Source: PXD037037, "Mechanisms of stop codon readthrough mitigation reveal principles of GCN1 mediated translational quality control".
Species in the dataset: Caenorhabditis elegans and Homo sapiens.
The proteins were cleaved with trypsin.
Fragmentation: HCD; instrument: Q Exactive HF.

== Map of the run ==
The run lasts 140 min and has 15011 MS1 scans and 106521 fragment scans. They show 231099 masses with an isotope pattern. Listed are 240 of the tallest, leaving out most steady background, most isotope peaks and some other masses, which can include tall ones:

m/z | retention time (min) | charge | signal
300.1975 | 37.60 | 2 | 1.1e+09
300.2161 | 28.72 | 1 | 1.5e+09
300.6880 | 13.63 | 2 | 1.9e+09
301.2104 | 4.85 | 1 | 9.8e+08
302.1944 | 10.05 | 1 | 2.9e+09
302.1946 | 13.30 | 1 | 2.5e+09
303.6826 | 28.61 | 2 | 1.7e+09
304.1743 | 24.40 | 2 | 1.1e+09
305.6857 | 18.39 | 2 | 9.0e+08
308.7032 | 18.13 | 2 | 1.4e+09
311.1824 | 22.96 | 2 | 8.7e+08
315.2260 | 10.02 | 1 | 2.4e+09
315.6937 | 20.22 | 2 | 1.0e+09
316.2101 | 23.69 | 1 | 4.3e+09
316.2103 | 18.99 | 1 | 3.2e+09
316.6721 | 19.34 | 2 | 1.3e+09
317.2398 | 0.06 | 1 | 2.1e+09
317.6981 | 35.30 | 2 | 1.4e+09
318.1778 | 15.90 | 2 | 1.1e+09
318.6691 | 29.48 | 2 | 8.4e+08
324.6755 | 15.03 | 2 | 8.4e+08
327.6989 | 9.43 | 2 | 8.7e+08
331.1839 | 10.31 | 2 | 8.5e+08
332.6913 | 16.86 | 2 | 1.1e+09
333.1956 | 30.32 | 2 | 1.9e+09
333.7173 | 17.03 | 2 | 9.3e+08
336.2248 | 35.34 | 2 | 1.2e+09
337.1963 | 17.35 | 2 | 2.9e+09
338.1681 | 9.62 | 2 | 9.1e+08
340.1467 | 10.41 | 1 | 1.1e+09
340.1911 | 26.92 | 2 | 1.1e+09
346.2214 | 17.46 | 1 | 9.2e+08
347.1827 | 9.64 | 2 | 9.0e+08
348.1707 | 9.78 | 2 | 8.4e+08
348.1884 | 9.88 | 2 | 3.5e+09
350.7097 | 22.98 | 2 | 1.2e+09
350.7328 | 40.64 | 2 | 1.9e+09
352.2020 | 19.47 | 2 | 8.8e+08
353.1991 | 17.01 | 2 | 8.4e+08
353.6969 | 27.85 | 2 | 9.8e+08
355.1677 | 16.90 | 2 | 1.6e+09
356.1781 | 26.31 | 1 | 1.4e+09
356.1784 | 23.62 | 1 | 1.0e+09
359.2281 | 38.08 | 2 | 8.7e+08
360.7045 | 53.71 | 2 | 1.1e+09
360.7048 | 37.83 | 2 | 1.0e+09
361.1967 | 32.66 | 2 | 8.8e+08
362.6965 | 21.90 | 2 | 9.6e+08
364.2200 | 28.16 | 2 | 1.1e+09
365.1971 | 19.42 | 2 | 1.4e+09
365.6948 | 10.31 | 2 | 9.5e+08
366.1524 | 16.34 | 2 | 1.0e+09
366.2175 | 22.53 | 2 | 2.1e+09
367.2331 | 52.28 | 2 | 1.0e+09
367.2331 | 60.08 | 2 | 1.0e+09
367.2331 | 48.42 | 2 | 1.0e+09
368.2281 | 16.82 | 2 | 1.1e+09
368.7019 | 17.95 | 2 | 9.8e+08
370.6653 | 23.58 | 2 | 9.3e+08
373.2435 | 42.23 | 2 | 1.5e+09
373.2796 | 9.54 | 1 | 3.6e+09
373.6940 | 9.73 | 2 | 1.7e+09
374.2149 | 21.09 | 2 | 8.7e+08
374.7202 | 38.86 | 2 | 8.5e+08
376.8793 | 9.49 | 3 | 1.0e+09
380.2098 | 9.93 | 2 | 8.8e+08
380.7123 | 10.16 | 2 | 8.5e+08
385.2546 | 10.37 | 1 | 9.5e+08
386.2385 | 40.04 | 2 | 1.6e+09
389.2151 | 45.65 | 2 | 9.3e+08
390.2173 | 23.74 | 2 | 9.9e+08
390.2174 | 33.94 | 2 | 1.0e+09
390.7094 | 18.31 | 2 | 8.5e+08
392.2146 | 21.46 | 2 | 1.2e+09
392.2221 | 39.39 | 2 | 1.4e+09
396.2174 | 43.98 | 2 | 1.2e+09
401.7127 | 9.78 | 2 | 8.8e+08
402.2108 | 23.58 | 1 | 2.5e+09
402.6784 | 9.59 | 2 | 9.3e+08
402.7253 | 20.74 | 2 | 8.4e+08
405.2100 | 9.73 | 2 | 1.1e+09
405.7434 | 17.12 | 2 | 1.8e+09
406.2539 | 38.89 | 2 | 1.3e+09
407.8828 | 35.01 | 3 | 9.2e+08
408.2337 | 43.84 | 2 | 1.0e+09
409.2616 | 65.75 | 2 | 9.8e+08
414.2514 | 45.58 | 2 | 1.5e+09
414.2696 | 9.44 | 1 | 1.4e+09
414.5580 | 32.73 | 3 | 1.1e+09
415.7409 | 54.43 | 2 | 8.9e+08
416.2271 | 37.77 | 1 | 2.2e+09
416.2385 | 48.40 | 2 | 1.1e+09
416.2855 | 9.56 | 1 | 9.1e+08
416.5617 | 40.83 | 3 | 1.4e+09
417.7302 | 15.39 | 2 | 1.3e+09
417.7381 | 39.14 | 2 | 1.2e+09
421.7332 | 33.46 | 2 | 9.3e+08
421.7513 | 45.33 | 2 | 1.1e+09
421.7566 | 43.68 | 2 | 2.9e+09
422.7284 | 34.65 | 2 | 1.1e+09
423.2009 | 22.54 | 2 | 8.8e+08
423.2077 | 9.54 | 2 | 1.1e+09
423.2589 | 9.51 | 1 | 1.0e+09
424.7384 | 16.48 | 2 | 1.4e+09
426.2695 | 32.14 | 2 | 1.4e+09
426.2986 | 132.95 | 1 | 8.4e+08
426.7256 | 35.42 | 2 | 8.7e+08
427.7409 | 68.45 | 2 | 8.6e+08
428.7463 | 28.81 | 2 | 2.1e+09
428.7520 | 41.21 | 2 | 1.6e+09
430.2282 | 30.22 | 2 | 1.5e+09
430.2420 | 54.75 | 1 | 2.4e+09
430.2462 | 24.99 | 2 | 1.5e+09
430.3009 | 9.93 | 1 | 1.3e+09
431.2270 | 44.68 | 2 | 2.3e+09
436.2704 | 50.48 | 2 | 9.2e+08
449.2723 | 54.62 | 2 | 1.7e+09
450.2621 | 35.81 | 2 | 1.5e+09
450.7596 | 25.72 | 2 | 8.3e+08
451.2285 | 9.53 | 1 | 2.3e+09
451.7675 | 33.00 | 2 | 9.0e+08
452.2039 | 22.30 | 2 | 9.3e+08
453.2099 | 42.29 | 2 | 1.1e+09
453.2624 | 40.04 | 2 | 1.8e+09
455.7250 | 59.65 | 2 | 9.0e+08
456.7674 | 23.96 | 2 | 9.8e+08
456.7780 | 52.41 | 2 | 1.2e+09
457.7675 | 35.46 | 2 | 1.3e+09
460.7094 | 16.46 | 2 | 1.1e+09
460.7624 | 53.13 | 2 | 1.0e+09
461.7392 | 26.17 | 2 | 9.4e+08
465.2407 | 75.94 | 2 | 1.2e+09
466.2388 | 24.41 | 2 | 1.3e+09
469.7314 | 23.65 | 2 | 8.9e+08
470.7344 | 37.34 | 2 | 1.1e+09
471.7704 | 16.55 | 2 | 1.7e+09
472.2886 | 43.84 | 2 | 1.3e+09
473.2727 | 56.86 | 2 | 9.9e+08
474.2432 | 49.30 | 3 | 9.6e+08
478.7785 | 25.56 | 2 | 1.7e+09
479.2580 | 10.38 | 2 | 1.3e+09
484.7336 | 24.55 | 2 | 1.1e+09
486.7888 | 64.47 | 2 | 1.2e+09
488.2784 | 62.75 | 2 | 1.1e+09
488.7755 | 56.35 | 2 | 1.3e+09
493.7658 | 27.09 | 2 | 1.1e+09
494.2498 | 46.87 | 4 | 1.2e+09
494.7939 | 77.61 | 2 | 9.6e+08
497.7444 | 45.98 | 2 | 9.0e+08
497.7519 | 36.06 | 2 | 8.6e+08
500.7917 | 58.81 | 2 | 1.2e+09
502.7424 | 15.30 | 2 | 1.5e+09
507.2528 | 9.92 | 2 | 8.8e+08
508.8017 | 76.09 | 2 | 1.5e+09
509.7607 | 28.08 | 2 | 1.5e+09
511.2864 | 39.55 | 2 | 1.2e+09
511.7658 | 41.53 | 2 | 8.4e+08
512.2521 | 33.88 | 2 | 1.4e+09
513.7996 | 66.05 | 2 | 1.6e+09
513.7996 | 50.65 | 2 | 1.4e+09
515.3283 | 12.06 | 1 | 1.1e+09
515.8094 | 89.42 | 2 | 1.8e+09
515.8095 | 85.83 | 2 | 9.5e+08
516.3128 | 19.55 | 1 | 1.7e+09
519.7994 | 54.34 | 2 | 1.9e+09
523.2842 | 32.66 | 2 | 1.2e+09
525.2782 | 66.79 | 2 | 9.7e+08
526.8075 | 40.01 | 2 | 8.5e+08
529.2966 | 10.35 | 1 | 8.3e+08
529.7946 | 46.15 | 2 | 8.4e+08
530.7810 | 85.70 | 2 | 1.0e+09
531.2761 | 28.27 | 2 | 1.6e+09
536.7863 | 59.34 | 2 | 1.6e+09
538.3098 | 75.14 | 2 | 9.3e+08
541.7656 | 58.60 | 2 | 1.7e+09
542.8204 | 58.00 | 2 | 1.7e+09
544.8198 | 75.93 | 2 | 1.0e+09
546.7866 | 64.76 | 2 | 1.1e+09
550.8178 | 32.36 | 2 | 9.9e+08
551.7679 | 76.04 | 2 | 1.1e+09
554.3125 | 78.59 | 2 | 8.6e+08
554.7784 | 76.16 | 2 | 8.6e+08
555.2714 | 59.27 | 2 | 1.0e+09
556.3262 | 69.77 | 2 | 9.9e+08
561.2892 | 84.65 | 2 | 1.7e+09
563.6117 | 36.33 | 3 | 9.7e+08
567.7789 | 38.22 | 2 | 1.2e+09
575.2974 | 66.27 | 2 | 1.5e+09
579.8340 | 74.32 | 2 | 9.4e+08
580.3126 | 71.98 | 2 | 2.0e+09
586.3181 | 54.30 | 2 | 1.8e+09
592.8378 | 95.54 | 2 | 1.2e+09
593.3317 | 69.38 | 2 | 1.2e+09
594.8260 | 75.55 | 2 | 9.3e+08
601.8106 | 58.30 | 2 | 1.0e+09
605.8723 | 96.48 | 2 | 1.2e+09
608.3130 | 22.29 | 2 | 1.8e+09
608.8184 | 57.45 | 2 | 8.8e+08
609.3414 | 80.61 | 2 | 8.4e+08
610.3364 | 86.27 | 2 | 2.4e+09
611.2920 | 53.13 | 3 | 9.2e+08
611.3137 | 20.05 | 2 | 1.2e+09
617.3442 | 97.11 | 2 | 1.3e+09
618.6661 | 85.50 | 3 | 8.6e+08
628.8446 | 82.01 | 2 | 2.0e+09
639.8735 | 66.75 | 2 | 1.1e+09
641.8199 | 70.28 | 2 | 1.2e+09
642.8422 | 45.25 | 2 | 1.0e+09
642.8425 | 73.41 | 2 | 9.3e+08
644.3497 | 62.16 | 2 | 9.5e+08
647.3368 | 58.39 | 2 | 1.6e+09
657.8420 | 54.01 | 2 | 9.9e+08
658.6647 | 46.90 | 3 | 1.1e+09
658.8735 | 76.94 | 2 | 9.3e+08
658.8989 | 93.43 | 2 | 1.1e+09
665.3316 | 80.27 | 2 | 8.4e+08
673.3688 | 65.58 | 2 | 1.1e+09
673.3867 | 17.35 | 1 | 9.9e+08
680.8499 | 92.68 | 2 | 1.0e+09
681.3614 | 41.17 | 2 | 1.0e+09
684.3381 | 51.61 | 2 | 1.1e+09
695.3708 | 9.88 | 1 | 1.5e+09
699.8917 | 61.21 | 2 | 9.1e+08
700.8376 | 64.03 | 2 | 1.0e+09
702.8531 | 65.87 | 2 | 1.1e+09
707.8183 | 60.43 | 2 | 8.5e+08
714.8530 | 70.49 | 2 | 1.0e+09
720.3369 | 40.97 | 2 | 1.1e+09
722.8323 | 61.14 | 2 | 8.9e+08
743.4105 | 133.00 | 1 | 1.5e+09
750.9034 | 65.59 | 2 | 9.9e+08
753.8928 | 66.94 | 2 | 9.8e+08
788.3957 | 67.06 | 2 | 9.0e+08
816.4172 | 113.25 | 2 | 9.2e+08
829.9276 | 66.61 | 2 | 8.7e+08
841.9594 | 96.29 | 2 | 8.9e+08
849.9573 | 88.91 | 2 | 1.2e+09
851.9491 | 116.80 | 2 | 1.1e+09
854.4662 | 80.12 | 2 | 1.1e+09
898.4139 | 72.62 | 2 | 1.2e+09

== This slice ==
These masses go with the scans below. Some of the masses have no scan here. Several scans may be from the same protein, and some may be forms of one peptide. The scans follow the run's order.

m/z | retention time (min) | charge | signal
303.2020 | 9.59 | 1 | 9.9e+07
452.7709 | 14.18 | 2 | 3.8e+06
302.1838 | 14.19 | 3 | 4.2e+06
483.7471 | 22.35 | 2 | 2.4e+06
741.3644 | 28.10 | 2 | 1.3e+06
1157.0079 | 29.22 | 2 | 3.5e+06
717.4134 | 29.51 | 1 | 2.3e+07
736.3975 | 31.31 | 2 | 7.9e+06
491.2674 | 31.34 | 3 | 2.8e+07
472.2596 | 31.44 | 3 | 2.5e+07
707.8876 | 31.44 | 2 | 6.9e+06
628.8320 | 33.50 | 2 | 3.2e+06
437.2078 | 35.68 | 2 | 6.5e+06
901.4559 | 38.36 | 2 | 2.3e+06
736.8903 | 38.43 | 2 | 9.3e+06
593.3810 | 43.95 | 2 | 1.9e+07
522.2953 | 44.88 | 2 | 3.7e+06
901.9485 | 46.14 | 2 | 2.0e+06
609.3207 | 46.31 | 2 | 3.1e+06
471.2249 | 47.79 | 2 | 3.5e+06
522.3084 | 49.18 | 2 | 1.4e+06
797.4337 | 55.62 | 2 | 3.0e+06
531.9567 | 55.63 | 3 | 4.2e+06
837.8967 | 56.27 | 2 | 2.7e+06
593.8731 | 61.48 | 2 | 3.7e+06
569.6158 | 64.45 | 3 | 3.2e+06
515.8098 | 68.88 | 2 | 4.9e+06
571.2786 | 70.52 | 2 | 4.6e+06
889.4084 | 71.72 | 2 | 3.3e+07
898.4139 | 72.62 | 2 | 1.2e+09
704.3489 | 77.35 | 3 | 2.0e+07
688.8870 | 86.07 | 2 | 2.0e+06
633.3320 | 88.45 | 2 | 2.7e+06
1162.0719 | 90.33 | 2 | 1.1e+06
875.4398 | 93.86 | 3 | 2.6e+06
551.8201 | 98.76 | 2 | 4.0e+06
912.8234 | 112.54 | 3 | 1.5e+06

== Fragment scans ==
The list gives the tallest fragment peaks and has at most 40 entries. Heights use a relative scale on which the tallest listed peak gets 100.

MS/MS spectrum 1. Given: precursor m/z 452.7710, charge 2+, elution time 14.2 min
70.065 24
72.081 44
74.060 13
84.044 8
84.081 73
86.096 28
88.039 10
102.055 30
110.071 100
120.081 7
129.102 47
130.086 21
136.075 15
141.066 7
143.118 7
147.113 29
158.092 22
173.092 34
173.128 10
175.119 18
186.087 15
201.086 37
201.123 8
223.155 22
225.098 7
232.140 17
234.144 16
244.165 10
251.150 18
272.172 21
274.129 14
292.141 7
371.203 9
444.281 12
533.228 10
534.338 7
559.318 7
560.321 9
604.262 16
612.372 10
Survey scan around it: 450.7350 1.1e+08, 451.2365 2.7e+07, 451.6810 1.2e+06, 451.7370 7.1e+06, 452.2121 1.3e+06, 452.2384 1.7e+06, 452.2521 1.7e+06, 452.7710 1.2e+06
Likeliest peptide: HLLAVHSK, probability 0.98
Source protein: Zinc finger protein 711 (ZNF711, Q9Y462, Homo sapiens) (or a close relative)
Ion assignments: 72.081: V immonium | 84.081: K-NH3 immonium | 86.096: L/I immonium | 110.071: H immonium | 129.102: y1-H2O | 130.086: y1-NH3 | 147.113: y1 | 223.155: a2 | 234.144: y2 | 251.150: b2 | 371.203: y3 | 534.338: b5

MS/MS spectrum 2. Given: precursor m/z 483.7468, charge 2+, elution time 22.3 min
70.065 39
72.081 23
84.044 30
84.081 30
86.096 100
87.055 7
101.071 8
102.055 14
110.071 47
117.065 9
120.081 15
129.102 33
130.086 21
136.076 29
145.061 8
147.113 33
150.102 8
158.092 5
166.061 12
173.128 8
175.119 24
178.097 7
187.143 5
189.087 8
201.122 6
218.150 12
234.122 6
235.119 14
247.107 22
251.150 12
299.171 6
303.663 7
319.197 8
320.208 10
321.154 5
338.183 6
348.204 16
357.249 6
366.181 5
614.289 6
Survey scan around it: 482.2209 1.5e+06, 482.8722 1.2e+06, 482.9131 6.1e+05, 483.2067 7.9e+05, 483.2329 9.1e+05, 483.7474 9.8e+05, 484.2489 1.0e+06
Likeliest peptide: QYNELTAK, probability 0.98
Source protein: Centrosomal protein of 290 kDa (CEP290, O15078, Homo sapiens)
Ion assignments: 84.044: E-H2O immonium | 84.081: K-NH3 immonium | 86.096: L/I immonium | 87.055: N immonium | 101.071: a1 | 102.055: E immonium | 129.102: y1-H2O | 130.086: y1-NH3 | 136.076: Y immonium | 147.113: y1 | 201.122: y2-NH3 | 218.150: y2 | 319.197: y3 | 338.183: y6^2

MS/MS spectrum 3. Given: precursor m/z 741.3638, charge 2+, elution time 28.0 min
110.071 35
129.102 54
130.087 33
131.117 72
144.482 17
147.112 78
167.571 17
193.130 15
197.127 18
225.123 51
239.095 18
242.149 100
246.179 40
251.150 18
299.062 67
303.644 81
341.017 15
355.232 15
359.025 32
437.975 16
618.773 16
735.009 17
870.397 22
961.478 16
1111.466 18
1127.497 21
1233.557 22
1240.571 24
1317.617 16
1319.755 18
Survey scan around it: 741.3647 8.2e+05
Likeliest peptide: LQLQENHEDEVK, probability 0.90
Source protein: Centrosomal protein of 290 kDa (CEP290, O15078, Homo sapiens)
Ion assignments: 110.071: H immonium | 129.102: y1-H2O | 130.087: y1-NH3 | 147.112: y1 | 225.123: b2-NH3 | 242.149: b2 | 246.179: y2 | 355.232: b3 | 618.773: b10^2 | 870.397: y7 | 1127.497: y9 | 1240.571: y10 | 1317.617: b11-H2O

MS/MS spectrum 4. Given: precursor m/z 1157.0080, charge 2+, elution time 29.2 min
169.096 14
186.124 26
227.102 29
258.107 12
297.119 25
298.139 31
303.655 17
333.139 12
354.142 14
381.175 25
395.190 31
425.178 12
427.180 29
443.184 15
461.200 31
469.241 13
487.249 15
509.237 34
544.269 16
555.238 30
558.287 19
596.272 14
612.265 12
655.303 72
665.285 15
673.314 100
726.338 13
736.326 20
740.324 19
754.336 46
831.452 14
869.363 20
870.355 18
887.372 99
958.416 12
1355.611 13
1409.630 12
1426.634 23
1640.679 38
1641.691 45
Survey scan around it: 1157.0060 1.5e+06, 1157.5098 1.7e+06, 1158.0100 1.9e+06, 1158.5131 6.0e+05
Likeliest peptide: ETK(cam)AADPPAENSSAPEAEQGGAE, probability 0.35; none of these, probability 0.65
Source protein: Y-box-binding protein 1 (YBX1, P67809, Homo sapiens), if the peptide is right
Ion assignments: 169.096: PA internal | 227.102: PE internal | 258.107: y3-H2O | 298.139: PAE internal | 333.139: y4 | 381.175: ADPP internal | 395.190: PPAE internal | 427.180: PEAE internal | 443.184: y5-H2O | 461.200: y5 | 469.241: b4-H2O | 487.249: b4 | 509.237: PPAEN internal | 555.238: PEAEQ internal | 558.287: b5 | 612.265: PEAEQG internal | 655.303: b6-H2O | 673.314: b6 | 869.363: y9-H2O | 870.355: y9-NH3 | 887.372: y9 | 958.416: y10 | 1355.611: b13 | 1409.630: b14-NH3 | 1426.634: b14 | 1640.679: y17 | 1641.691: y17 13C

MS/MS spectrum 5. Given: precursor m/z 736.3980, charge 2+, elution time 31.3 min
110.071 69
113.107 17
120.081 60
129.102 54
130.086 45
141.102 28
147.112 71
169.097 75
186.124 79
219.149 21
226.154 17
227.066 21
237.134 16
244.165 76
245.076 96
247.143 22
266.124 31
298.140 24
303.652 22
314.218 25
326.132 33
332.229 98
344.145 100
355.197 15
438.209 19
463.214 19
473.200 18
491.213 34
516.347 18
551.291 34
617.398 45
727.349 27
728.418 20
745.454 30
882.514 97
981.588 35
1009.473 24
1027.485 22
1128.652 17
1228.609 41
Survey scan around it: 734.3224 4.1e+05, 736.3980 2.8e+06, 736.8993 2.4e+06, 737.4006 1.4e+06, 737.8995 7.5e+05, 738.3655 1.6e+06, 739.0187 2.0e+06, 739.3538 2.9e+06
Likeliest peptide: EDVFVHQTAIK(cam)K, probability 0.90
Source protein: Y-box-binding protein 1 (YBX1, P67809, Homo sapiens) (or a close relative)
Ion assignments: 110.071: H immonium | 120.081: F immonium | 129.102: y1-H2O | 130.086: y1-NH3 | 147.112: y1 | 219.149: VF-CO internal | 227.066: b2-H2O | 237.134: VH internal | 245.076: b2 | 247.143: VF internal | 266.124: HQ internal | 314.218: y2-H2O | 326.132: b3-H2O | 332.229: y2 | 344.145: b3 | 438.209: HQTA internal | 463.214: a4 | 473.200: b4-H2O | 491.213: b4 | 516.347: y4 | 617.398: y5 | 745.454: y6 | 882.514: y7 | 981.588: y8 | 1009.473: b9-H2O | 1027.485: b9 | 1128.652: y9

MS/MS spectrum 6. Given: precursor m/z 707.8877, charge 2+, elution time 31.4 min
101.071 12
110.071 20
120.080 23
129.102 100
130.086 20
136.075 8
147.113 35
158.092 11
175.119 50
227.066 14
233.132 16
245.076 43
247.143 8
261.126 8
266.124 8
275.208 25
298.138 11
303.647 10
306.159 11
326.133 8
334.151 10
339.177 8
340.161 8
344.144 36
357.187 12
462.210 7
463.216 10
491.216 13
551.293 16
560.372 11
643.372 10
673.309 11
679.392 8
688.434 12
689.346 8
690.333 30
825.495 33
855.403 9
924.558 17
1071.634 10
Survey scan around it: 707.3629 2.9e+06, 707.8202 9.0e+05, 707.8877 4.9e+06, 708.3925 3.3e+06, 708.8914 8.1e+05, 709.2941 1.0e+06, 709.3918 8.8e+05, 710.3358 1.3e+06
Compared with scan 5, this peptide measures about 57.02 Da lighter. The peaks in common include scan 5's b2, b3, b4 and y1. Moved by the same mass: scan 5's y2 to 275.208, y5 to 560.372, y6 to 688.434, y7 to 825.495, y8 to 924.558.
Likeliest peptide: EDVFVHQTAIKK, probability 0.99
Source protein: Y-box-binding protein 1 (YBX1, P67809, Homo sapiens) (or a close relative)
Ion assignments: 101.071: Q immonium | 110.071: H immonium | 120.080: F immonium | 129.102: y1-H2O | 130.086: y1-NH3 | 147.113: y1 | 227.066: b2-H2O | 245.076: b2 | 247.143: VF internal | 266.124: HQ internal | 275.208: y2 | 326.133: b3-H2O | 344.144: b3 | 463.216: a4 | 491.216: b4 | 560.372: y5 | 643.372: y11^2 | 688.434: y6 | 825.495: y7 | 855.403: b7 | 924.558: y8 | 1071.634: y9

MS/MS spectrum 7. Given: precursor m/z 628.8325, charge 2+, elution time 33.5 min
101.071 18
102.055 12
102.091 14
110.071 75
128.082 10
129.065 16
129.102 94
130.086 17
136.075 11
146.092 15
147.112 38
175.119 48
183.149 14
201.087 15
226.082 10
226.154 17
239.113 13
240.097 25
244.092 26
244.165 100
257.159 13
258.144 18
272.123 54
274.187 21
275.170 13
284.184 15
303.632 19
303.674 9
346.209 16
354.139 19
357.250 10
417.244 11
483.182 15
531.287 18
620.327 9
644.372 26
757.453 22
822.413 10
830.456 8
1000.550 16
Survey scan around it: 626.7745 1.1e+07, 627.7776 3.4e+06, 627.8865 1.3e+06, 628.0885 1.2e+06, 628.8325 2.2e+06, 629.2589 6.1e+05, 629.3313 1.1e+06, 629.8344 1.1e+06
Likeliest peptide: QQNEILNAAQK, probability 0.99
Source protein: Centrosomal protein of 290 kDa (CEP290, O15078, Homo sapiens)
Ion assignments: 101.071: a1 | 102.055: E immonium | 129.102: y1-H2O | 130.086: y1-NH3 | 147.112: y1 | 239.113: b2-H2O | 240.097: b2-NH3 | 257.159: y2-H2O | 258.144: y2-NH3 | 275.170: y2 | 346.209: y3 | 354.139: b3-NH3 | 417.244: y4 | 483.182: b4-NH3 | 531.287: y5 | 644.372: y6 | 757.453: y7 | 822.413: b7-H2O | 1000.550: y9

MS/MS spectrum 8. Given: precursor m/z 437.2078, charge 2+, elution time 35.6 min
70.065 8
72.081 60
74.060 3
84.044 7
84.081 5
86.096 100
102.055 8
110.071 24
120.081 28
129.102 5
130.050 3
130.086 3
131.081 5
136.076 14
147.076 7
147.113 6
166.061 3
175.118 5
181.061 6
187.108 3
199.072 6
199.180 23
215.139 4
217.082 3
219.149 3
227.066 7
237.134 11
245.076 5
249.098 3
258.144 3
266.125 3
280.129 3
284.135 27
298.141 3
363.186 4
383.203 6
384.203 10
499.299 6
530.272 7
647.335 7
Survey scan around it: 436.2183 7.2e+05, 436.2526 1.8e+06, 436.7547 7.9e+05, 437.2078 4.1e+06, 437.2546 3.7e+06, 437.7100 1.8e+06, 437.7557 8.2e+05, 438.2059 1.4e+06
Relative to scan 6, the neutral mass is about 541.36 Da lighter. The peaks in common include that scan's b2. Shifted by that mass: that scan's y6 to 147.076 (y1 here), y7 to 284.135 (y2 here), y8 to 383.203 (y3 here), y9 to 530.272 (y4 here).
Likeliest peptide: EDVFVHQ, probability 0.98
Source protein: Y-box-binding protein 1 (YBX1, P67809, Homo sapiens) (or a close relative)
Ion assignments: 72.081: V immonium | 84.044: E-H2O immonium | 102.055: a1 | 110.071: H immonium | 120.081: F immonium | 130.050: y1-NH3 | 147.076: y1 | 217.082: a2 | 227.066: b2-H2O | 237.134: VH internal | 245.076: b2 | 266.125: y2-H2O | 284.135: y2 | 383.203: y3 | 384.203: FVH internal | 530.272: y4

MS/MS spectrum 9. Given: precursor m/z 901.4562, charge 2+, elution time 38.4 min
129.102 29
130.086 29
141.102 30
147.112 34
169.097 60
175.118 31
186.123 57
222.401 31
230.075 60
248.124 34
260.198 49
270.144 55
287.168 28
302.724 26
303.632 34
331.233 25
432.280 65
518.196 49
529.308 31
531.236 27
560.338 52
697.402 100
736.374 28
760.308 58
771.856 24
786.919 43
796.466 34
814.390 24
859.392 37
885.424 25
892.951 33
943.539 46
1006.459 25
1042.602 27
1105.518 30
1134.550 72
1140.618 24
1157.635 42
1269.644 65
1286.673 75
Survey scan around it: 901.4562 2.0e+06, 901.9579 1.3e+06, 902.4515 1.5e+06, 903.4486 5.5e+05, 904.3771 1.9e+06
Likeliest peptide: NDTK(cam)EDVFVHQTAIK, probability 0.75; none of these, probability 0.25
Source protein: Y-box-binding protein 1 (YBX1, P67809, Homo sapiens) (or a close relative), if the peptide is right
Ion assignments: 129.102: y1-H2O | 130.086: y1-NH3 | 147.112: y1 | 230.075: b2 | 260.198: y2 | 331.233: y3 | 432.280: y4 | 531.236: DTK(cam)E internal | 560.338: y5 | 697.402: y6 | 760.308: b6 | 771.856: b13^2 | 786.919: y13^2 | 796.466: y7 | 859.392: b7 | 892.951: precursor-NH3^2 | 943.539: y8 | 1006.459: b8 | 1042.602: y9 | 1105.518: b9 | 1140.618: y10-NH3 | 1157.635: y10 | 1269.644: y11-NH3 | 1286.673: y11

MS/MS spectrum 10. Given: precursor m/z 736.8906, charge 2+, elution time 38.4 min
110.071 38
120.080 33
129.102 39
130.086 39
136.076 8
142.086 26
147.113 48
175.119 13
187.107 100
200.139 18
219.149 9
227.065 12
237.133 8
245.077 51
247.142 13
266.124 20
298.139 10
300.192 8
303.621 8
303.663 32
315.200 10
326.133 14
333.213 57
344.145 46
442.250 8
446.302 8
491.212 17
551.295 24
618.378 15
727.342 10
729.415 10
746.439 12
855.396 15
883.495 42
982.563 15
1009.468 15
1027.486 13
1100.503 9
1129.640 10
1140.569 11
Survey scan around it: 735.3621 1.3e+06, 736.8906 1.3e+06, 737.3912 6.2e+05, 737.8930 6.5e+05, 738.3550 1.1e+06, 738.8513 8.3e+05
Relative to scan 5, the neutral mass is about 0.99 Da heavier. The peaks in common include that scan's b2, b3, b4, b9 and y1. Shifted by that mass: that scan's y2 to 333.213, y5 to 618.378, y6 to 746.439, y7 to 883.495, y8 to 982.563.
Likeliest peptide: EDVFVHQTAIK(cm)K, probability 0.75; none of these, probability 0.25
Source protein: Y-box-binding protein 1 (YBX1, P67809, Homo sapiens) (or a close relative), if the peptide is right
Ion assignments: 110.071: H immonium | 120.080: F immonium | 129.102: y1-H2O | 130.086: y1-NH3 | 147.113: y1 | 219.149: VF-CO internal | 227.065: b2-H2O | 237.133: VH internal | 245.077: b2 | 247.142: VF internal | 266.124: HQ internal | 300.192: IK(cm) internal | 315.200: y2-H2O | 326.133: b3-H2O | 333.213: y2 | 344.145: b3 | 442.250: y7^2 | 446.302: y3 | 491.212: b4 | 618.378: y5 | 727.342: b6 | 729.415: y6-NH3 | 746.439: y6 | 855.396: b7 | 883.495: y7 | 982.563: y8 | 1009.468: b9-H2O | 1027.486: b9 | 1129.640: y9 | 1140.569: b10

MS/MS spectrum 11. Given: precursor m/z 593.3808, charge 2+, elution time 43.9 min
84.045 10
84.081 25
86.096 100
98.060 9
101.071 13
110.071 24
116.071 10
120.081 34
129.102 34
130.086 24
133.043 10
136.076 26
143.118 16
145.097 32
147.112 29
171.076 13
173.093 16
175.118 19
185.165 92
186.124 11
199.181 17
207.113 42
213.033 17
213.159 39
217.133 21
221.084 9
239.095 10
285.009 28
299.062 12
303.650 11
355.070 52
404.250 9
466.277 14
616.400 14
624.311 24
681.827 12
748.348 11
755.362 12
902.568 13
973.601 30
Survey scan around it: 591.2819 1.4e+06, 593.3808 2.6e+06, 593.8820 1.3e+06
Likeliest peptide: VIATK(cam)VLGTVK, probability 0.35; VLATK(cam)VLGTVK, probability 0.35; none of these, probability 0.30
Source protein: Y-box-binding protein 1 (YBX1, P67809, Homo sapiens) (or a close relative), if the peptide is right
Ion assignments, assuming the first: 84.081: K-NH3 immonium | 86.096: L/I immonium | 129.102: y1-H2O | 130.086: y1-NH3 | 147.112: y1 | 185.165: a2 | 213.159: b2 | 404.250: y4 | 616.400: y6 | 902.568: y8 | 973.601: y9

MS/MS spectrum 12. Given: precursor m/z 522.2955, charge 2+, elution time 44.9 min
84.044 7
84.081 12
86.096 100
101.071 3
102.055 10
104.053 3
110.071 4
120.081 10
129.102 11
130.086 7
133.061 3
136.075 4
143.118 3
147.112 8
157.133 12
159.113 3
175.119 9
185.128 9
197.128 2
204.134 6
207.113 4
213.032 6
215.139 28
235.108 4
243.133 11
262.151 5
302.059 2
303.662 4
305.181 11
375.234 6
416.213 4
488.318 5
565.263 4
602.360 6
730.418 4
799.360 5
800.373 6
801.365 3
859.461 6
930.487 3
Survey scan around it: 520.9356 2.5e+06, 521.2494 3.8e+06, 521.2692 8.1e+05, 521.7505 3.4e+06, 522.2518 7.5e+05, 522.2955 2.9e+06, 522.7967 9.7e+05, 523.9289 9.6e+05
Likeliest peptide: LAEQNILSR, probability 0.99
Source protein: Centrosomal protein of 290 kDa (CEP290, O15078, Homo sapiens)
Ion assignments: 84.044: E-H2O immonium | 86.096: L/I immonium | 101.071: Q immonium | 102.055: E immonium | 157.133: a2 | 175.119: y1 | 185.128: b2 | 262.151: y2 | 375.234: y3 | 488.318: y4 | 602.360: y5 | 730.418: y6 | 859.461: y7 | 930.487: y8

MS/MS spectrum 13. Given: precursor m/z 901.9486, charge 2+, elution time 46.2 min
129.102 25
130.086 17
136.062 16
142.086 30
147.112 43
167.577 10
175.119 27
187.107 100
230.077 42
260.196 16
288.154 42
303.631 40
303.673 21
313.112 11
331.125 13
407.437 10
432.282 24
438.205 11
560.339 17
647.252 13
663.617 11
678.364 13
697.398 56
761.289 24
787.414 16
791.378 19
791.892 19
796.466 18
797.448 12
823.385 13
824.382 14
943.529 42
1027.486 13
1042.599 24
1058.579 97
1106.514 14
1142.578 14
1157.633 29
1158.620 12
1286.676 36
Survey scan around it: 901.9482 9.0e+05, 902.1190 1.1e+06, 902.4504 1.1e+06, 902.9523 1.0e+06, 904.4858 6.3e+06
Likeliest peptide: NDTK(cm)EDVFVHQTAIK, probability 0.75; none of these, probability 0.25
Source protein: Y-box-binding protein 1 (YBX1, P67809, Homo sapiens) (or a close relative), if the peptide is right
Ion assignments: 129.102: y1-H2O | 130.086: y1-NH3 | 147.112: y1 | 230.077: b2 | 260.196: y2 | 288.154: TK(cm) internal | 313.112: b3-H2O | 331.125: b3 | 432.282: y4 | 560.339: y5 | 697.398: y6 | 761.289: b6 | 787.414: y13^2 | 796.466: y7 | 943.529: y8 | 1042.599: y9 | 1106.514: b9 | 1157.633: y10 | 1286.676: y11

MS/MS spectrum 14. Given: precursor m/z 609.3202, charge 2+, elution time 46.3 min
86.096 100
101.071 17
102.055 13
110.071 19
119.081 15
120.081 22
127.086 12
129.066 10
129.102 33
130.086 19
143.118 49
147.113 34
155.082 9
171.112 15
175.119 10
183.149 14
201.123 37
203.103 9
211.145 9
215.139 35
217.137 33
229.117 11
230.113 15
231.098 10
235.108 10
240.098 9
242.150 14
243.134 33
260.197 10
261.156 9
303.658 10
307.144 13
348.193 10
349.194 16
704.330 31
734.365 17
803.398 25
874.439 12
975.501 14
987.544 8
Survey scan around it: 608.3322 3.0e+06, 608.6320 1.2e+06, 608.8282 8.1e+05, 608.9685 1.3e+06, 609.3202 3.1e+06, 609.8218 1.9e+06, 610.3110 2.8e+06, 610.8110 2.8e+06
Likeliest peptide: LELQADSSLNK, probability 0.90
Source protein: Centrosomal protein of 290 kDa (CEP290, O15078, Homo sapiens)
Ion assignments: 86.096: L/I immonium | 101.071: Q immonium | 102.055: E immonium | 129.102: y1-H2O | 130.086: y1-NH3 | 147.113: y1 | 215.139: a2 | 243.134: b2 | 261.156: y2 | 734.365: y7 | 975.501: y9

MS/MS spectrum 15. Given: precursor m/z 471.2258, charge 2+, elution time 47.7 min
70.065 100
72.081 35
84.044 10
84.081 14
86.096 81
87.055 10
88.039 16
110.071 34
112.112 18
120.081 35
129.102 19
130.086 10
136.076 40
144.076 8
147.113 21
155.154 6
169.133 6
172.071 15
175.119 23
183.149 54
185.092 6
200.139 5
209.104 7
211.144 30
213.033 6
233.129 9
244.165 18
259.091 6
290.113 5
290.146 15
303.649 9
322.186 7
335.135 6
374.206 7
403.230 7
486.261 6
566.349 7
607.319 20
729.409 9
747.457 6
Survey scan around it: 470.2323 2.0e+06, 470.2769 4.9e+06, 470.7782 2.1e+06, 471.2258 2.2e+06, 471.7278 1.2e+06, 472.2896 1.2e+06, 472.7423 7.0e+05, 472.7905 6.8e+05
Likeliest peptide: NGYGFIN(deam)R, probability 0.75; none of these, probability 0.25
Source protein: Y-box-binding protein 1 (YBX1, P67809, Homo sapiens) (or a close relative), if the peptide is right
Ion assignments: 86.096: L/I immonium | 87.055: a1 | 120.081: F immonium | 136.076: Y immonium | 144.076: a2 | 172.071: b2 | 175.119: y1 | 290.146: y2 | 335.135: b3 | 403.230: y3 | 607.319: y5

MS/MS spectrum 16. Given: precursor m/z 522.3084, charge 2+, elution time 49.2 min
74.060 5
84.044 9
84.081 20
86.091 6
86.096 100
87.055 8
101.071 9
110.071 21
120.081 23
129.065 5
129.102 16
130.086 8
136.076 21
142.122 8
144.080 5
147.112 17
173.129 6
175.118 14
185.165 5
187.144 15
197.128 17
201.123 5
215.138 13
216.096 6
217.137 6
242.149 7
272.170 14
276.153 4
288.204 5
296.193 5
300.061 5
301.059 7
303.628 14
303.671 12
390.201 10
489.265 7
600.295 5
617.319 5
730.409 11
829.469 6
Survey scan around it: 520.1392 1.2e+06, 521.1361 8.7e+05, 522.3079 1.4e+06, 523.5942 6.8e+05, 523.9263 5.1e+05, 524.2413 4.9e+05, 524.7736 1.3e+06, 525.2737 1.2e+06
Likeliest peptide: ITVLQVNEK, probability 0.99
Source protein: Centrosomal protein of 290 kDa (CEP290, O15078, Homo sapiens)
Ion assignments: 74.060: T immonium | 84.044: E-H2O immonium | 84.081: K-NH3 immonium | 86.096: L/I immonium | 87.055: N immonium | 101.071: Q immonium | 129.102: y1-H2O | 130.086: y1-NH3 | 147.112: y1 | 173.129: TV-CO internal | 187.144: a2 | 197.128: b2-H2O | 201.123: TV internal | 215.138: b2 | 242.149: LQ internal | 276.153: y2 | 296.193: b3-H2O | 390.201: y3 | 489.265: y4 | 600.295: y5-NH3 | 617.319: y5 | 730.409: y6 | 829.469: y7

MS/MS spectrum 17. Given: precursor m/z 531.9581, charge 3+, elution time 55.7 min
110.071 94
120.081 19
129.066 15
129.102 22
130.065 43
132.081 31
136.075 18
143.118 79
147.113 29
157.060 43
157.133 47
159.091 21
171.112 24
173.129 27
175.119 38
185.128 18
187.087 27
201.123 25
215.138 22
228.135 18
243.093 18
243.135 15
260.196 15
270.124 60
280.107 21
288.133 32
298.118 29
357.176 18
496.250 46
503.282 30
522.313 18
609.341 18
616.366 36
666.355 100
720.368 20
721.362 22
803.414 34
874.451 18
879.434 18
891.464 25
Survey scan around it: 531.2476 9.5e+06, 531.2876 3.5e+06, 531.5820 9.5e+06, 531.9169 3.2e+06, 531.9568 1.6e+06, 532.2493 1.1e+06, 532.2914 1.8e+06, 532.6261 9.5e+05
Likeliest peptide: AIVHQTDNVIDQLK, probability 0.90
Source protein: Centrosomal protein of 290 kDa (CEP290, O15078, Homo sapiens)
Ion assignments: 110.071: H immonium | 129.102: y1-H2O | 147.113: y1 | 157.133: a2 | 185.128: b2 | 260.196: y2 | 357.176: IDQ internal | 503.282: y4 | 616.366: y5 | 879.434: b8
Probable co-eluting peptide: EWIEC(cam)AHGIGYTR (3+), giving 175.119: y1 | 496.250: y4 | 666.355: y6 | 803.414: y7 | 874.451: y8

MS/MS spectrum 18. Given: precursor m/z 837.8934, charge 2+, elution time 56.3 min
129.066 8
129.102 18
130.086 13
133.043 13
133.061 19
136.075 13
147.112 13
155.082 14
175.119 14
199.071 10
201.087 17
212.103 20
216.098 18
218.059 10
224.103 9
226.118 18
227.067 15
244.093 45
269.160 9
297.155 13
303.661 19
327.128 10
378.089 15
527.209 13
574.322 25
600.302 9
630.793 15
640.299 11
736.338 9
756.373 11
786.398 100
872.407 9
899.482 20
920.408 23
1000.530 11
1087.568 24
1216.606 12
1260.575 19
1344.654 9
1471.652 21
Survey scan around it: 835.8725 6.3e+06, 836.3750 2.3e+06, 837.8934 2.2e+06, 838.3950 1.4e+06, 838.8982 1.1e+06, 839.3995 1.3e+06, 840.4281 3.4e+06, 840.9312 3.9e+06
Likeliest peptide: DQSGAESTIPDADQLK, probability 0.99
Source protein: Centrosomal protein of 290 kDa (CEP290, O15078, Homo sapiens)
Ion assignments: 129.066: GA internal | 129.102: y1-H2O | 130.086: y1-NH3 | 147.112: y1 | 201.087: AE internal | 216.098: a2 | 227.067: b2-NH3 | 244.093: b2 | 527.209: PDADQ internal | 574.322: y5 | 786.398: y7 | 899.482: y8 | 1000.530: y9 | 1087.568: y10 | 1216.606: y11 | 1344.654: y13

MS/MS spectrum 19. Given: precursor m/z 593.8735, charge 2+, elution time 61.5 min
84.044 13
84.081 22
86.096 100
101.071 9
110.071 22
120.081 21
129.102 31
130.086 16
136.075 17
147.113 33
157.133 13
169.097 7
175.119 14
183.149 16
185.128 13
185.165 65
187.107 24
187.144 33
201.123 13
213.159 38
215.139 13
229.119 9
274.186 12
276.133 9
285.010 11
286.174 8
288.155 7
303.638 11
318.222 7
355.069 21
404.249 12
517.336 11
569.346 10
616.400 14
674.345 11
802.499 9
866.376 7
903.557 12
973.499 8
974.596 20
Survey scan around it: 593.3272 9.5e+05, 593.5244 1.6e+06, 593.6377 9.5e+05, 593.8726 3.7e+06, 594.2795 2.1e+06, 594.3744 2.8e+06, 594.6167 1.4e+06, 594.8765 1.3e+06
Likeliest peptide: VIATK(cm)VLGTVK, probability 0.35; VLATK(cm)VLGTVK, probability 0.35; none of these, probability 0.30
Source protein: Y-box-binding protein 1 (YBX1, P67809, Homo sapiens) (or a close relative), if the peptide is right
Ion assignments, assuming the first: 84.081: K-NH3 immonium | 86.096: L/I immonium | 129.102: y1-H2O | 130.086: y1-NH3 | 147.113: y1 | 157.133: IA-CO internal | 185.128: IA internal | 185.165: a2 | 201.123: TV internal | 213.159: b2 | 286.174: b5^2 | 288.155: TK(cm) internal | 404.249: y4 | 517.336: y5 | 616.400: y6 | 802.499: y7 | 903.557: y8 | 974.596: y9

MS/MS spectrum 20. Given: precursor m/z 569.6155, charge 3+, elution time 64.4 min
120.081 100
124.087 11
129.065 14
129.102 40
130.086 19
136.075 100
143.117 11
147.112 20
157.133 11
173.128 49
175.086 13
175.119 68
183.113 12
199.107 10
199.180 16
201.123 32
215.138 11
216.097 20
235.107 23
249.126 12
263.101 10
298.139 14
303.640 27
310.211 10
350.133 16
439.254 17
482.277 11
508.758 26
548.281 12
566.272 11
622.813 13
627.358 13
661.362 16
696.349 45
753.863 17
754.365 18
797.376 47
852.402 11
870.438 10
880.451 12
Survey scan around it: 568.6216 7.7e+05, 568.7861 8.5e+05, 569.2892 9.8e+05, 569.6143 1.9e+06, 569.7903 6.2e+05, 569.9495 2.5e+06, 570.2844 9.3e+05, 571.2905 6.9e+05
Likeliest peptide: ISDFLDENEALRER, probability 0.99
Source protein: Centrosomal protein of 290 kDa (CEP290, O15078, Homo sapiens)
Ion assignments: 120.081: F immonium | 173.128: a2 | 175.119: y1 | 183.113: b2-H2O | 201.123: b2 | 235.107: DF-CO internal | 263.101: DF internal | 298.139: b3-H2O | 350.133: SDF internal | 508.758: y8^2 | 566.272: y9^2 | 622.813: y10^2 | 627.358: y5-NH3 | 696.349: y11^2 | 753.863: y12^2 | 754.365: y12^2 13C | 797.376: y13^2 | 870.438: y7-NH3

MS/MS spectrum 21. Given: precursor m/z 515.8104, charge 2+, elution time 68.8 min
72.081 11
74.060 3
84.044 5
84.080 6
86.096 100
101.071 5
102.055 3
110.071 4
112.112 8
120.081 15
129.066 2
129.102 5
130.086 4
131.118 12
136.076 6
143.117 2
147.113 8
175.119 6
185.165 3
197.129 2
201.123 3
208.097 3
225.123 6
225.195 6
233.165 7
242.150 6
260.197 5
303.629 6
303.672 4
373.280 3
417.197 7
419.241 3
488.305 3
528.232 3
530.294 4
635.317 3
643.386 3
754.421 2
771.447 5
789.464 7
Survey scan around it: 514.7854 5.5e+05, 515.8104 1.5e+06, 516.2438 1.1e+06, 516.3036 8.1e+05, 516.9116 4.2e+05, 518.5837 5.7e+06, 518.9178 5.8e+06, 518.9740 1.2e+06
Likeliest peptide: IQSTLDILK, probability 0.99
Source protein: Centrosomal protein of 290 kDa (CEP290, O15078, Homo sapiens)
Ion assignments: 74.060: T immonium | 84.044: Q-NH3 immonium | 84.080: K-NH3 immonium | 86.096: L/I immonium | 101.071: Q immonium | 129.102: y1-H2O | 130.086: y1-NH3 | 147.113: y1 | 225.123: b2-NH3 | 242.150: b2 | 260.197: y2 | 373.280: y3 | 417.197: STLD internal | 488.305: y4 | 789.464: y7

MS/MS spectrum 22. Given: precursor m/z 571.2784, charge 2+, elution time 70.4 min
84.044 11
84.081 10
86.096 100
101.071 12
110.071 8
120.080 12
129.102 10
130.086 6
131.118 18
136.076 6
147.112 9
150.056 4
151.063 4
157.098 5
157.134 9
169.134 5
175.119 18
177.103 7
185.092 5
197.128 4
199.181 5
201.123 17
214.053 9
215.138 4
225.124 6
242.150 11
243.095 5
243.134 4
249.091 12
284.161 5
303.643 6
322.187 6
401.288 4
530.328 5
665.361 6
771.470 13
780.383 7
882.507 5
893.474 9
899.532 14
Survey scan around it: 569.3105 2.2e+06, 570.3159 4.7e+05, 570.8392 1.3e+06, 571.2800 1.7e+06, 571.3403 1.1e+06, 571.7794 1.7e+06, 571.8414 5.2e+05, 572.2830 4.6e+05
Likeliest peptide: TM(ox)IDLTEFR, probability 0.99
Source protein: Centrosomal protein of 290 kDa (CEP290, O15078, Homo sapiens)
Ion assignments: 84.044: E-H2O immonium | 86.096: L/I immonium | 120.080: F immonium | 175.119: y1 | 185.092: b2-CH4SO | 197.128: LT-H2O internal | 215.138: LT internal | 249.091: b2 | 322.187: y2 | 665.361: y5 | 780.383: y6 | 893.474: y7
Probable co-eluting peptide: IQQGALELLR (2+), giving 242.150: b2 | 401.288: y3 | 530.328: y4 | 771.470: y7 | 899.532: y8

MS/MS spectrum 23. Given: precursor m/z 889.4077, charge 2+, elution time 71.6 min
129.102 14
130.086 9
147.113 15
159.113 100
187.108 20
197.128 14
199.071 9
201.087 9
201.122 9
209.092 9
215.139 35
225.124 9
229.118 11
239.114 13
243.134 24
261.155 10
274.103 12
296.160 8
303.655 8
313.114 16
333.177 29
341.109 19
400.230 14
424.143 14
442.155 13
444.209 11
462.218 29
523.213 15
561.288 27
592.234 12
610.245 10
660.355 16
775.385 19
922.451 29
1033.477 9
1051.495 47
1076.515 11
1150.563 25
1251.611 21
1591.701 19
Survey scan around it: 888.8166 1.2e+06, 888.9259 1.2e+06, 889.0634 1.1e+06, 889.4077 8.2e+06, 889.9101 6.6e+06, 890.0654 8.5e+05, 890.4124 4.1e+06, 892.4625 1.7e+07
Likeliest peptide: SVGD(-h2o)GETVEFDVVEGEK, probability 0.75; SVGDGE(-h2o)TVEFDVVEGEK, probability 0.10; none of these, probability 0.15
Source protein: Y-box-binding protein 1 (YBX1, P67809, Homo sapiens) (or a close relative)
Ion assignments, assuming the first: 129.102: y1-H2O | 130.086: y1-NH3 | 147.113: y1 | 159.113: a2 | 187.108: b2 | 201.122: TV internal | 229.118: VE internal | 333.177: y3 | 341.109: GD(-h2o)GE internal | 444.209: y4-H2O | 462.218: y4 | 561.288: y5 | 610.245: b7-H2O | 660.355: y6 | 775.385: y7 | 922.451: y8 | 1033.477: y9-H2O | 1051.495: y9 | 1150.563: y10 | 1251.611: y11 | 1591.701: y15

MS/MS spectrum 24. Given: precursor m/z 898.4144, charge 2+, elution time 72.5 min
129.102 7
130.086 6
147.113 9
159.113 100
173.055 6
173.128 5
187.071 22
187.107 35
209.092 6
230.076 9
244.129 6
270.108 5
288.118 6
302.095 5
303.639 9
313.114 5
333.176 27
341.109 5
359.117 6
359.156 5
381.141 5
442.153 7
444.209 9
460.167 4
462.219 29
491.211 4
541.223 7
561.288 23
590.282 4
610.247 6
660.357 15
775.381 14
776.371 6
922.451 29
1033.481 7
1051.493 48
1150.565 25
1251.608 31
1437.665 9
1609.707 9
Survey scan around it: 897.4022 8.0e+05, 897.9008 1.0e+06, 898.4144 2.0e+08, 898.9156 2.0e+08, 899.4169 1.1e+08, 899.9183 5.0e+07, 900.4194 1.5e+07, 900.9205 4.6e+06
Likeliest peptide: SVGDGETVEFDVVEGEK, probability 0.99
Source protein: Y-box-binding protein 1 (YBX1, P67809, Homo sapiens) (or a close relative)
Ion assignments: 129.102: y1-H2O | 130.086: y1-NH3 | 147.113: y1 | 159.113: a2 | 173.055: GD internal | 187.071: GE internal | 187.107: b2 | 230.076: GDG internal | 244.129: b3 | 270.108: GET-H2O internal | 288.118: GET internal | 302.095: DGE internal | 333.176: y3 | 359.117: GDGE internal | 359.156: b4 | 444.209: y4-H2O | 462.219: y4 | 491.211: VEFD internal | 561.288: y5 | 660.357: y6 | 775.381: y7 | 922.451: y8 | 1033.481: y9-H2O | 1051.493: y9 | 1150.565: y10 | 1251.608: y11 | 1437.665: y13 | 1609.707: y15

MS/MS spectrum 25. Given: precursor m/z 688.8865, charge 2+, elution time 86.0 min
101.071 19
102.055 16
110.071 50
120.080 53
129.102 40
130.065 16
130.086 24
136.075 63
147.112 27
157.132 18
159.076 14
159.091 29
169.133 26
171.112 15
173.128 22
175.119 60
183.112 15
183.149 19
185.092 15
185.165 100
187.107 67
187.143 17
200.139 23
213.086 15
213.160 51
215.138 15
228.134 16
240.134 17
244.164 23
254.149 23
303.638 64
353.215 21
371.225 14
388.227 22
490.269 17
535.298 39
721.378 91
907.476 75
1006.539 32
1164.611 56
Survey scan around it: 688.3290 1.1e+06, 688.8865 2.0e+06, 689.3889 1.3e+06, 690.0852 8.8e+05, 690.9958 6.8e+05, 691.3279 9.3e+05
Likeliest peptide: VLGTVK(cm)WFNVR, probability 0.75; none of these, probability 0.25
Source protein: Y-box-binding protein 1 (YBX1, P67809, Homo sapiens) (or a close relative), if the peptide is right
Ion assignments: 120.080: F immonium | 159.076: GT internal | 159.091: W immonium | 171.112: LG internal | 175.119: y1 | 185.165: a2 | 213.160: b2 | 353.215: b4-H2O | 371.225: b4 | 388.227: y3 | 535.298: y4 | 721.378: y5 | 907.476: y6 | 1006.539: y7 | 1164.611: y9

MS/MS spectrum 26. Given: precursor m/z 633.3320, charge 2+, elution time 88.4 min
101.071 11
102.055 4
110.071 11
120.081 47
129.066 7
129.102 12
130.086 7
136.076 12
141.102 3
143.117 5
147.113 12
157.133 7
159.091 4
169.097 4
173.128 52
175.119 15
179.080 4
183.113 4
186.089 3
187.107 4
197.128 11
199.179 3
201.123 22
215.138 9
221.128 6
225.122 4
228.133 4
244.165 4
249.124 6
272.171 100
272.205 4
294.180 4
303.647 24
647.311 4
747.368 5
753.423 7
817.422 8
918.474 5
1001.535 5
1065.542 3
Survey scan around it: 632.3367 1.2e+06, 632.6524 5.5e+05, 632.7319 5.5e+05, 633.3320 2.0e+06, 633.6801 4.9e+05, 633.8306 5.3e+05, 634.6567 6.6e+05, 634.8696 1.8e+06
Likeliest peptide: SIFTGLM(ox)IDPR, probability 0.99
Source protein: WD repeat-containing protein 75 (WDR75, Q8IWA0, Homo sapiens)
Ion assignments: 120.081: F immonium | 173.128: a2 | 175.119: y1 | 183.113: b2-H2O | 201.123: b2 | 221.128: FT-CO internal | 249.124: FT internal | 272.171: y2 | 647.311: y5 | 753.423: y7-CH4SO | 817.422: y7 | 918.474: y8 | 1001.535: y9-CH4SO | 1065.542: y9

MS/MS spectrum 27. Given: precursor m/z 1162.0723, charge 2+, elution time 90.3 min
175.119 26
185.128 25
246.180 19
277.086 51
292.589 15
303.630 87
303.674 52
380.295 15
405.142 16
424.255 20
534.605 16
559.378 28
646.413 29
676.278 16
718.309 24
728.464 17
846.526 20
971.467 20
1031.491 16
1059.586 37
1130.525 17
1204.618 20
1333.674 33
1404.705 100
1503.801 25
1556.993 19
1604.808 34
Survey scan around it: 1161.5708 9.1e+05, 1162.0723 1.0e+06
Likeliest peptide: LAEM(ox)EQTVAEQDDSLSSLLVK picked at isotope +1, probability 0.90
Source protein: Centrosomal protein of 290 kDa (CEP290, O15078, Homo sapiens)
Ion assignments: 185.128: b2 | 246.180: y2 | 277.086: EM(ox) internal | 405.142: M(ox)EQ internal | 559.378: y5 | 646.413: y6 | 718.309: b6 | 846.526: y8 | 971.467: b9-H2O | 1333.674: y12 | 1404.705: y13 | 1503.801: y14 | 1604.808: y15

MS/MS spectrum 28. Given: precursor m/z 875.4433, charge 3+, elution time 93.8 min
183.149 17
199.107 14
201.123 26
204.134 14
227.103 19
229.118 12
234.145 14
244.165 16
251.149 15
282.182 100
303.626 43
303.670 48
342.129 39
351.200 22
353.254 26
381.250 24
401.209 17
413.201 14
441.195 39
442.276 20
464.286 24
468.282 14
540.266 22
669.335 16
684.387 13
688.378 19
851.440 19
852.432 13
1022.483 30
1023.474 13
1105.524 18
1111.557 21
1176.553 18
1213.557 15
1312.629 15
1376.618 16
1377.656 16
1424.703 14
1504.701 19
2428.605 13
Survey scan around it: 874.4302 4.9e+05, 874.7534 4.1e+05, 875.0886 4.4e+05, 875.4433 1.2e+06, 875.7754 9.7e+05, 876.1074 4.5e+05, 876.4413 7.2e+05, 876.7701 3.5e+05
Likeliest peptide: PALVSIPEDVVQAEAGGM(ox)HTVC(cam)LSK, probability 0.90
Source protein: Regulator of chromosome condensation (RCC1, P18754, Homo sapiens)
Ion assignments: 234.145: y2 | 282.182: b3 | 303.670: y5^2 | 342.129: PED internal | 353.254: a4 | 381.250: b4 | 441.195: PEDV internal | 468.282: b5 | 540.266: PEDVV internal | 1022.483: y19^2 | 1105.524: y10 | 1176.553: y11 | 1312.629: y13-CH4SO | 1376.618: y13 | 1504.701: y14

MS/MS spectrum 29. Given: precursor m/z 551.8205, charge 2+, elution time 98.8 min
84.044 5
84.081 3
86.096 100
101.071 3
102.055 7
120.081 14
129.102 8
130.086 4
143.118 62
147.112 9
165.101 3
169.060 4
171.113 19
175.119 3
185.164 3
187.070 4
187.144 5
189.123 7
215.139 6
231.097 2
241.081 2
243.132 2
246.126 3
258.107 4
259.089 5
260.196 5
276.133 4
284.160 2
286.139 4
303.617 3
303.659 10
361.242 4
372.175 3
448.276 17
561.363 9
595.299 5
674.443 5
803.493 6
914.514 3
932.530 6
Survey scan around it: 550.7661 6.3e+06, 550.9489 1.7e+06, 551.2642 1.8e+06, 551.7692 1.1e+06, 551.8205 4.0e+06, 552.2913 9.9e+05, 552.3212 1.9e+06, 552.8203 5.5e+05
Likeliest peptide: GLEELISTLK, probability 0.99
Source protein: Centrosomal protein of 290 kDa (CEP290, O15078, Homo sapiens)
Ion assignments: 84.044: E-H2O immonium | 84.081: K-NH3 immonium | 86.096: L/I immonium | 102.055: E immonium | 129.102: y1-H2O | 130.086: y1-NH3 | 143.118: a2 | 147.112: y1 | 171.113: b2 | 187.144: TL-CO internal | 215.139: TL internal | 243.132: LE internal | 260.196: y2 | 361.242: y3 | 372.175: LEE internal | 448.276: y4 | 561.363: y5 | 674.443: y6 | 803.493: y7 | 914.514: y8-H2O | 932.530: y8

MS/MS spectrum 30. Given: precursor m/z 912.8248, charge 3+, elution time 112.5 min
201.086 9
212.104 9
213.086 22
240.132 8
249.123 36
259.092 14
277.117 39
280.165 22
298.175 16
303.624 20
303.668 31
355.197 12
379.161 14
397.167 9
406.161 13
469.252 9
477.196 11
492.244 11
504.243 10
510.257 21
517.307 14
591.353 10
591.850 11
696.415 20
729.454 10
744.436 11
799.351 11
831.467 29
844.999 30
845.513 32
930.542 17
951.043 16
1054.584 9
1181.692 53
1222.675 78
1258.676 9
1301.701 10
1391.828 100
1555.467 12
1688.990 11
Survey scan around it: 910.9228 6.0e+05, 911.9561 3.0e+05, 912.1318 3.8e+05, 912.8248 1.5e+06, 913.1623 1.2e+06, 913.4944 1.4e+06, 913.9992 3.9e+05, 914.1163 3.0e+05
Likeliest peptide: FEEATGSIPDPSLPLPNQLEIALRK picked at isotope +1, probability 0.90
Source protein: Centrosomal protein of 290 kDa (CEP290, O15078, Homo sapiens)
Ion assignments: 201.086: EA internal | 212.104: PN internal | 213.086: PD internal | 249.123: a2 | 259.092: EE internal | 277.117: b2 | 280.165: SIP-H2O internal | 298.175: SIP internal | 355.197: GSIP internal | 397.167: PDPS internal | 406.161: b3 | 477.196: b4 | 510.257: PDPSL internal | 591.353: y10^2 | 591.850: y10^2 13C | 696.415: y12^2 | 729.454: y6 | 744.436: y13-NH3^2 | 844.999: y15^2 | 951.043: y17^2 | 1181.692: y10 | 1391.828: y12 | 1688.990: y15

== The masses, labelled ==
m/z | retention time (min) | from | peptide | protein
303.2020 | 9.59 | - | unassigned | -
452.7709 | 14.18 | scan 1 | HLLAVHSK | ZNF711 (or a close relative)
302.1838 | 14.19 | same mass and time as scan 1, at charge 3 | HLLAVHSK | ZNF711 (or a close relative)
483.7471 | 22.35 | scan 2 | QYNELTAK | CEP290
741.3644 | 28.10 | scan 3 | LQLQENHEDEVK | CEP290
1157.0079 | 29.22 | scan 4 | ETK(cam)AADPPAENSSAPEAEQGGAE (only a guess) | YBX1, if the peptide is right
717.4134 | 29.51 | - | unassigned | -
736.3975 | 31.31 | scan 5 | EDVFVHQTAIK(cam)K | YBX1 (or a close relative)
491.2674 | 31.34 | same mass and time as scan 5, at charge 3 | EDVFVHQTAIK(cam)K | YBX1 (or a close relative)
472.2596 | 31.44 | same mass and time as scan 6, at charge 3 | EDVFVHQTAIKK | YBX1 (or a close relative)
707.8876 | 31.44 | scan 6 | EDVFVHQTAIKK | YBX1 (or a close relative)
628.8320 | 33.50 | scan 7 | QQNEILNAAQK | CEP290
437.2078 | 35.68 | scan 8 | EDVFVHQ | YBX1 (or a close relative)
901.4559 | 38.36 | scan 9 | NDTK(cam)EDVFVHQTAIK (uncertain) | YBX1 (or a close relative), if the peptide is right
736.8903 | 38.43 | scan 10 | EDVFVHQTAIK(cm)K (uncertain) | YBX1 (or a close relative), if the peptide is right
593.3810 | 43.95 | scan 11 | VIATK(cam)VLGTVK (only a guess) | YBX1 (or a close relative), if the peptide is right
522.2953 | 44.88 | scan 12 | LAEQNILSR | CEP290
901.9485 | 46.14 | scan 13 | NDTK(cm)EDVFVHQTAIK (uncertain) | YBX1 (or a close relative), if the peptide is right
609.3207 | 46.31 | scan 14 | LELQADSSLNK | CEP290
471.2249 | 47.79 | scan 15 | NGYGFIN(deam)R (uncertain) | YBX1 (or a close relative), if the peptide is right
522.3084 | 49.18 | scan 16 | ITVLQVNEK | CEP290
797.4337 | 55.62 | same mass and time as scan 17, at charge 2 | AIVHQTDNVIDQLK | CEP290
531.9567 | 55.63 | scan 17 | AIVHQTDNVIDQLK | CEP290
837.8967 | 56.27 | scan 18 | DQSGAESTIPDADQLK | CEP290
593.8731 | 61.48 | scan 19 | VIATK(cm)VLGTVK (only a guess) | YBX1 (or a close relative), if the peptide is right
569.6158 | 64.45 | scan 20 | ISDFLDENEALRER | CEP290
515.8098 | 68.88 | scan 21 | IQSTLDILK | CEP290
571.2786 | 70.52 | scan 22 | TM(ox)IDLTEFR | CEP290
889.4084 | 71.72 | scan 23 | SVGD(-h2o)GETVEFDVVEGEK (site uncertain) | YBX1 (or a close relative)
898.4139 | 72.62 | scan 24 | SVGDGETVEFDVVEGEK | YBX1 (or a close relative)
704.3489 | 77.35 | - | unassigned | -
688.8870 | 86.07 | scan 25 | VLGTVK(cm)WFNVR (uncertain) | YBX1 (or a close relative), if the peptide is right
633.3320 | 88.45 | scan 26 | SIFTGLM(ox)IDPR | WDR75
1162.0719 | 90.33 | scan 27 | LAEM(ox)EQTVAEQDDSLSSLLVK picked at isotope +1 | CEP290
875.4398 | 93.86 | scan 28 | PALVSIPEDVVQAEAGGM(ox)HTVC(cam)LSK | RCC1
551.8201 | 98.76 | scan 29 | GLEELISTLK | CEP290
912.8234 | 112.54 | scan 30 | FEEATGSIPDPSLPLPNQLEIALRK picked at isotope +1 | CEP290

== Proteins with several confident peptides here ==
- Scans 2, 3, 7, 12, 14, 16, 17, 18, 20, 21, 22, 27, 29 and 30: 14 peptides of Centrosomal protein of 290 kDa (CEP290, O15078, Homo sapiens). These scans cover residues 262-275, 409-417, 493-506, 513-521, 886-894, 968-975, 1327-1336, 1424-1459, 1490-1498, 1588-1598, 1623-1643, 1670-1681 and 2367-2382 of its 2479 residues.
- Scans 5, 6, 8, 23 and 24: 3 peptides of Y-box-binding protein 1 (YBX1, P67809, Homo sapiens). These scans cover residues 82-93 and 102-118 of its 324 residues. Each could also come from a close relative. Scans 4, 9, 10, 11, 13, 15, 19 and 25 may belong here too.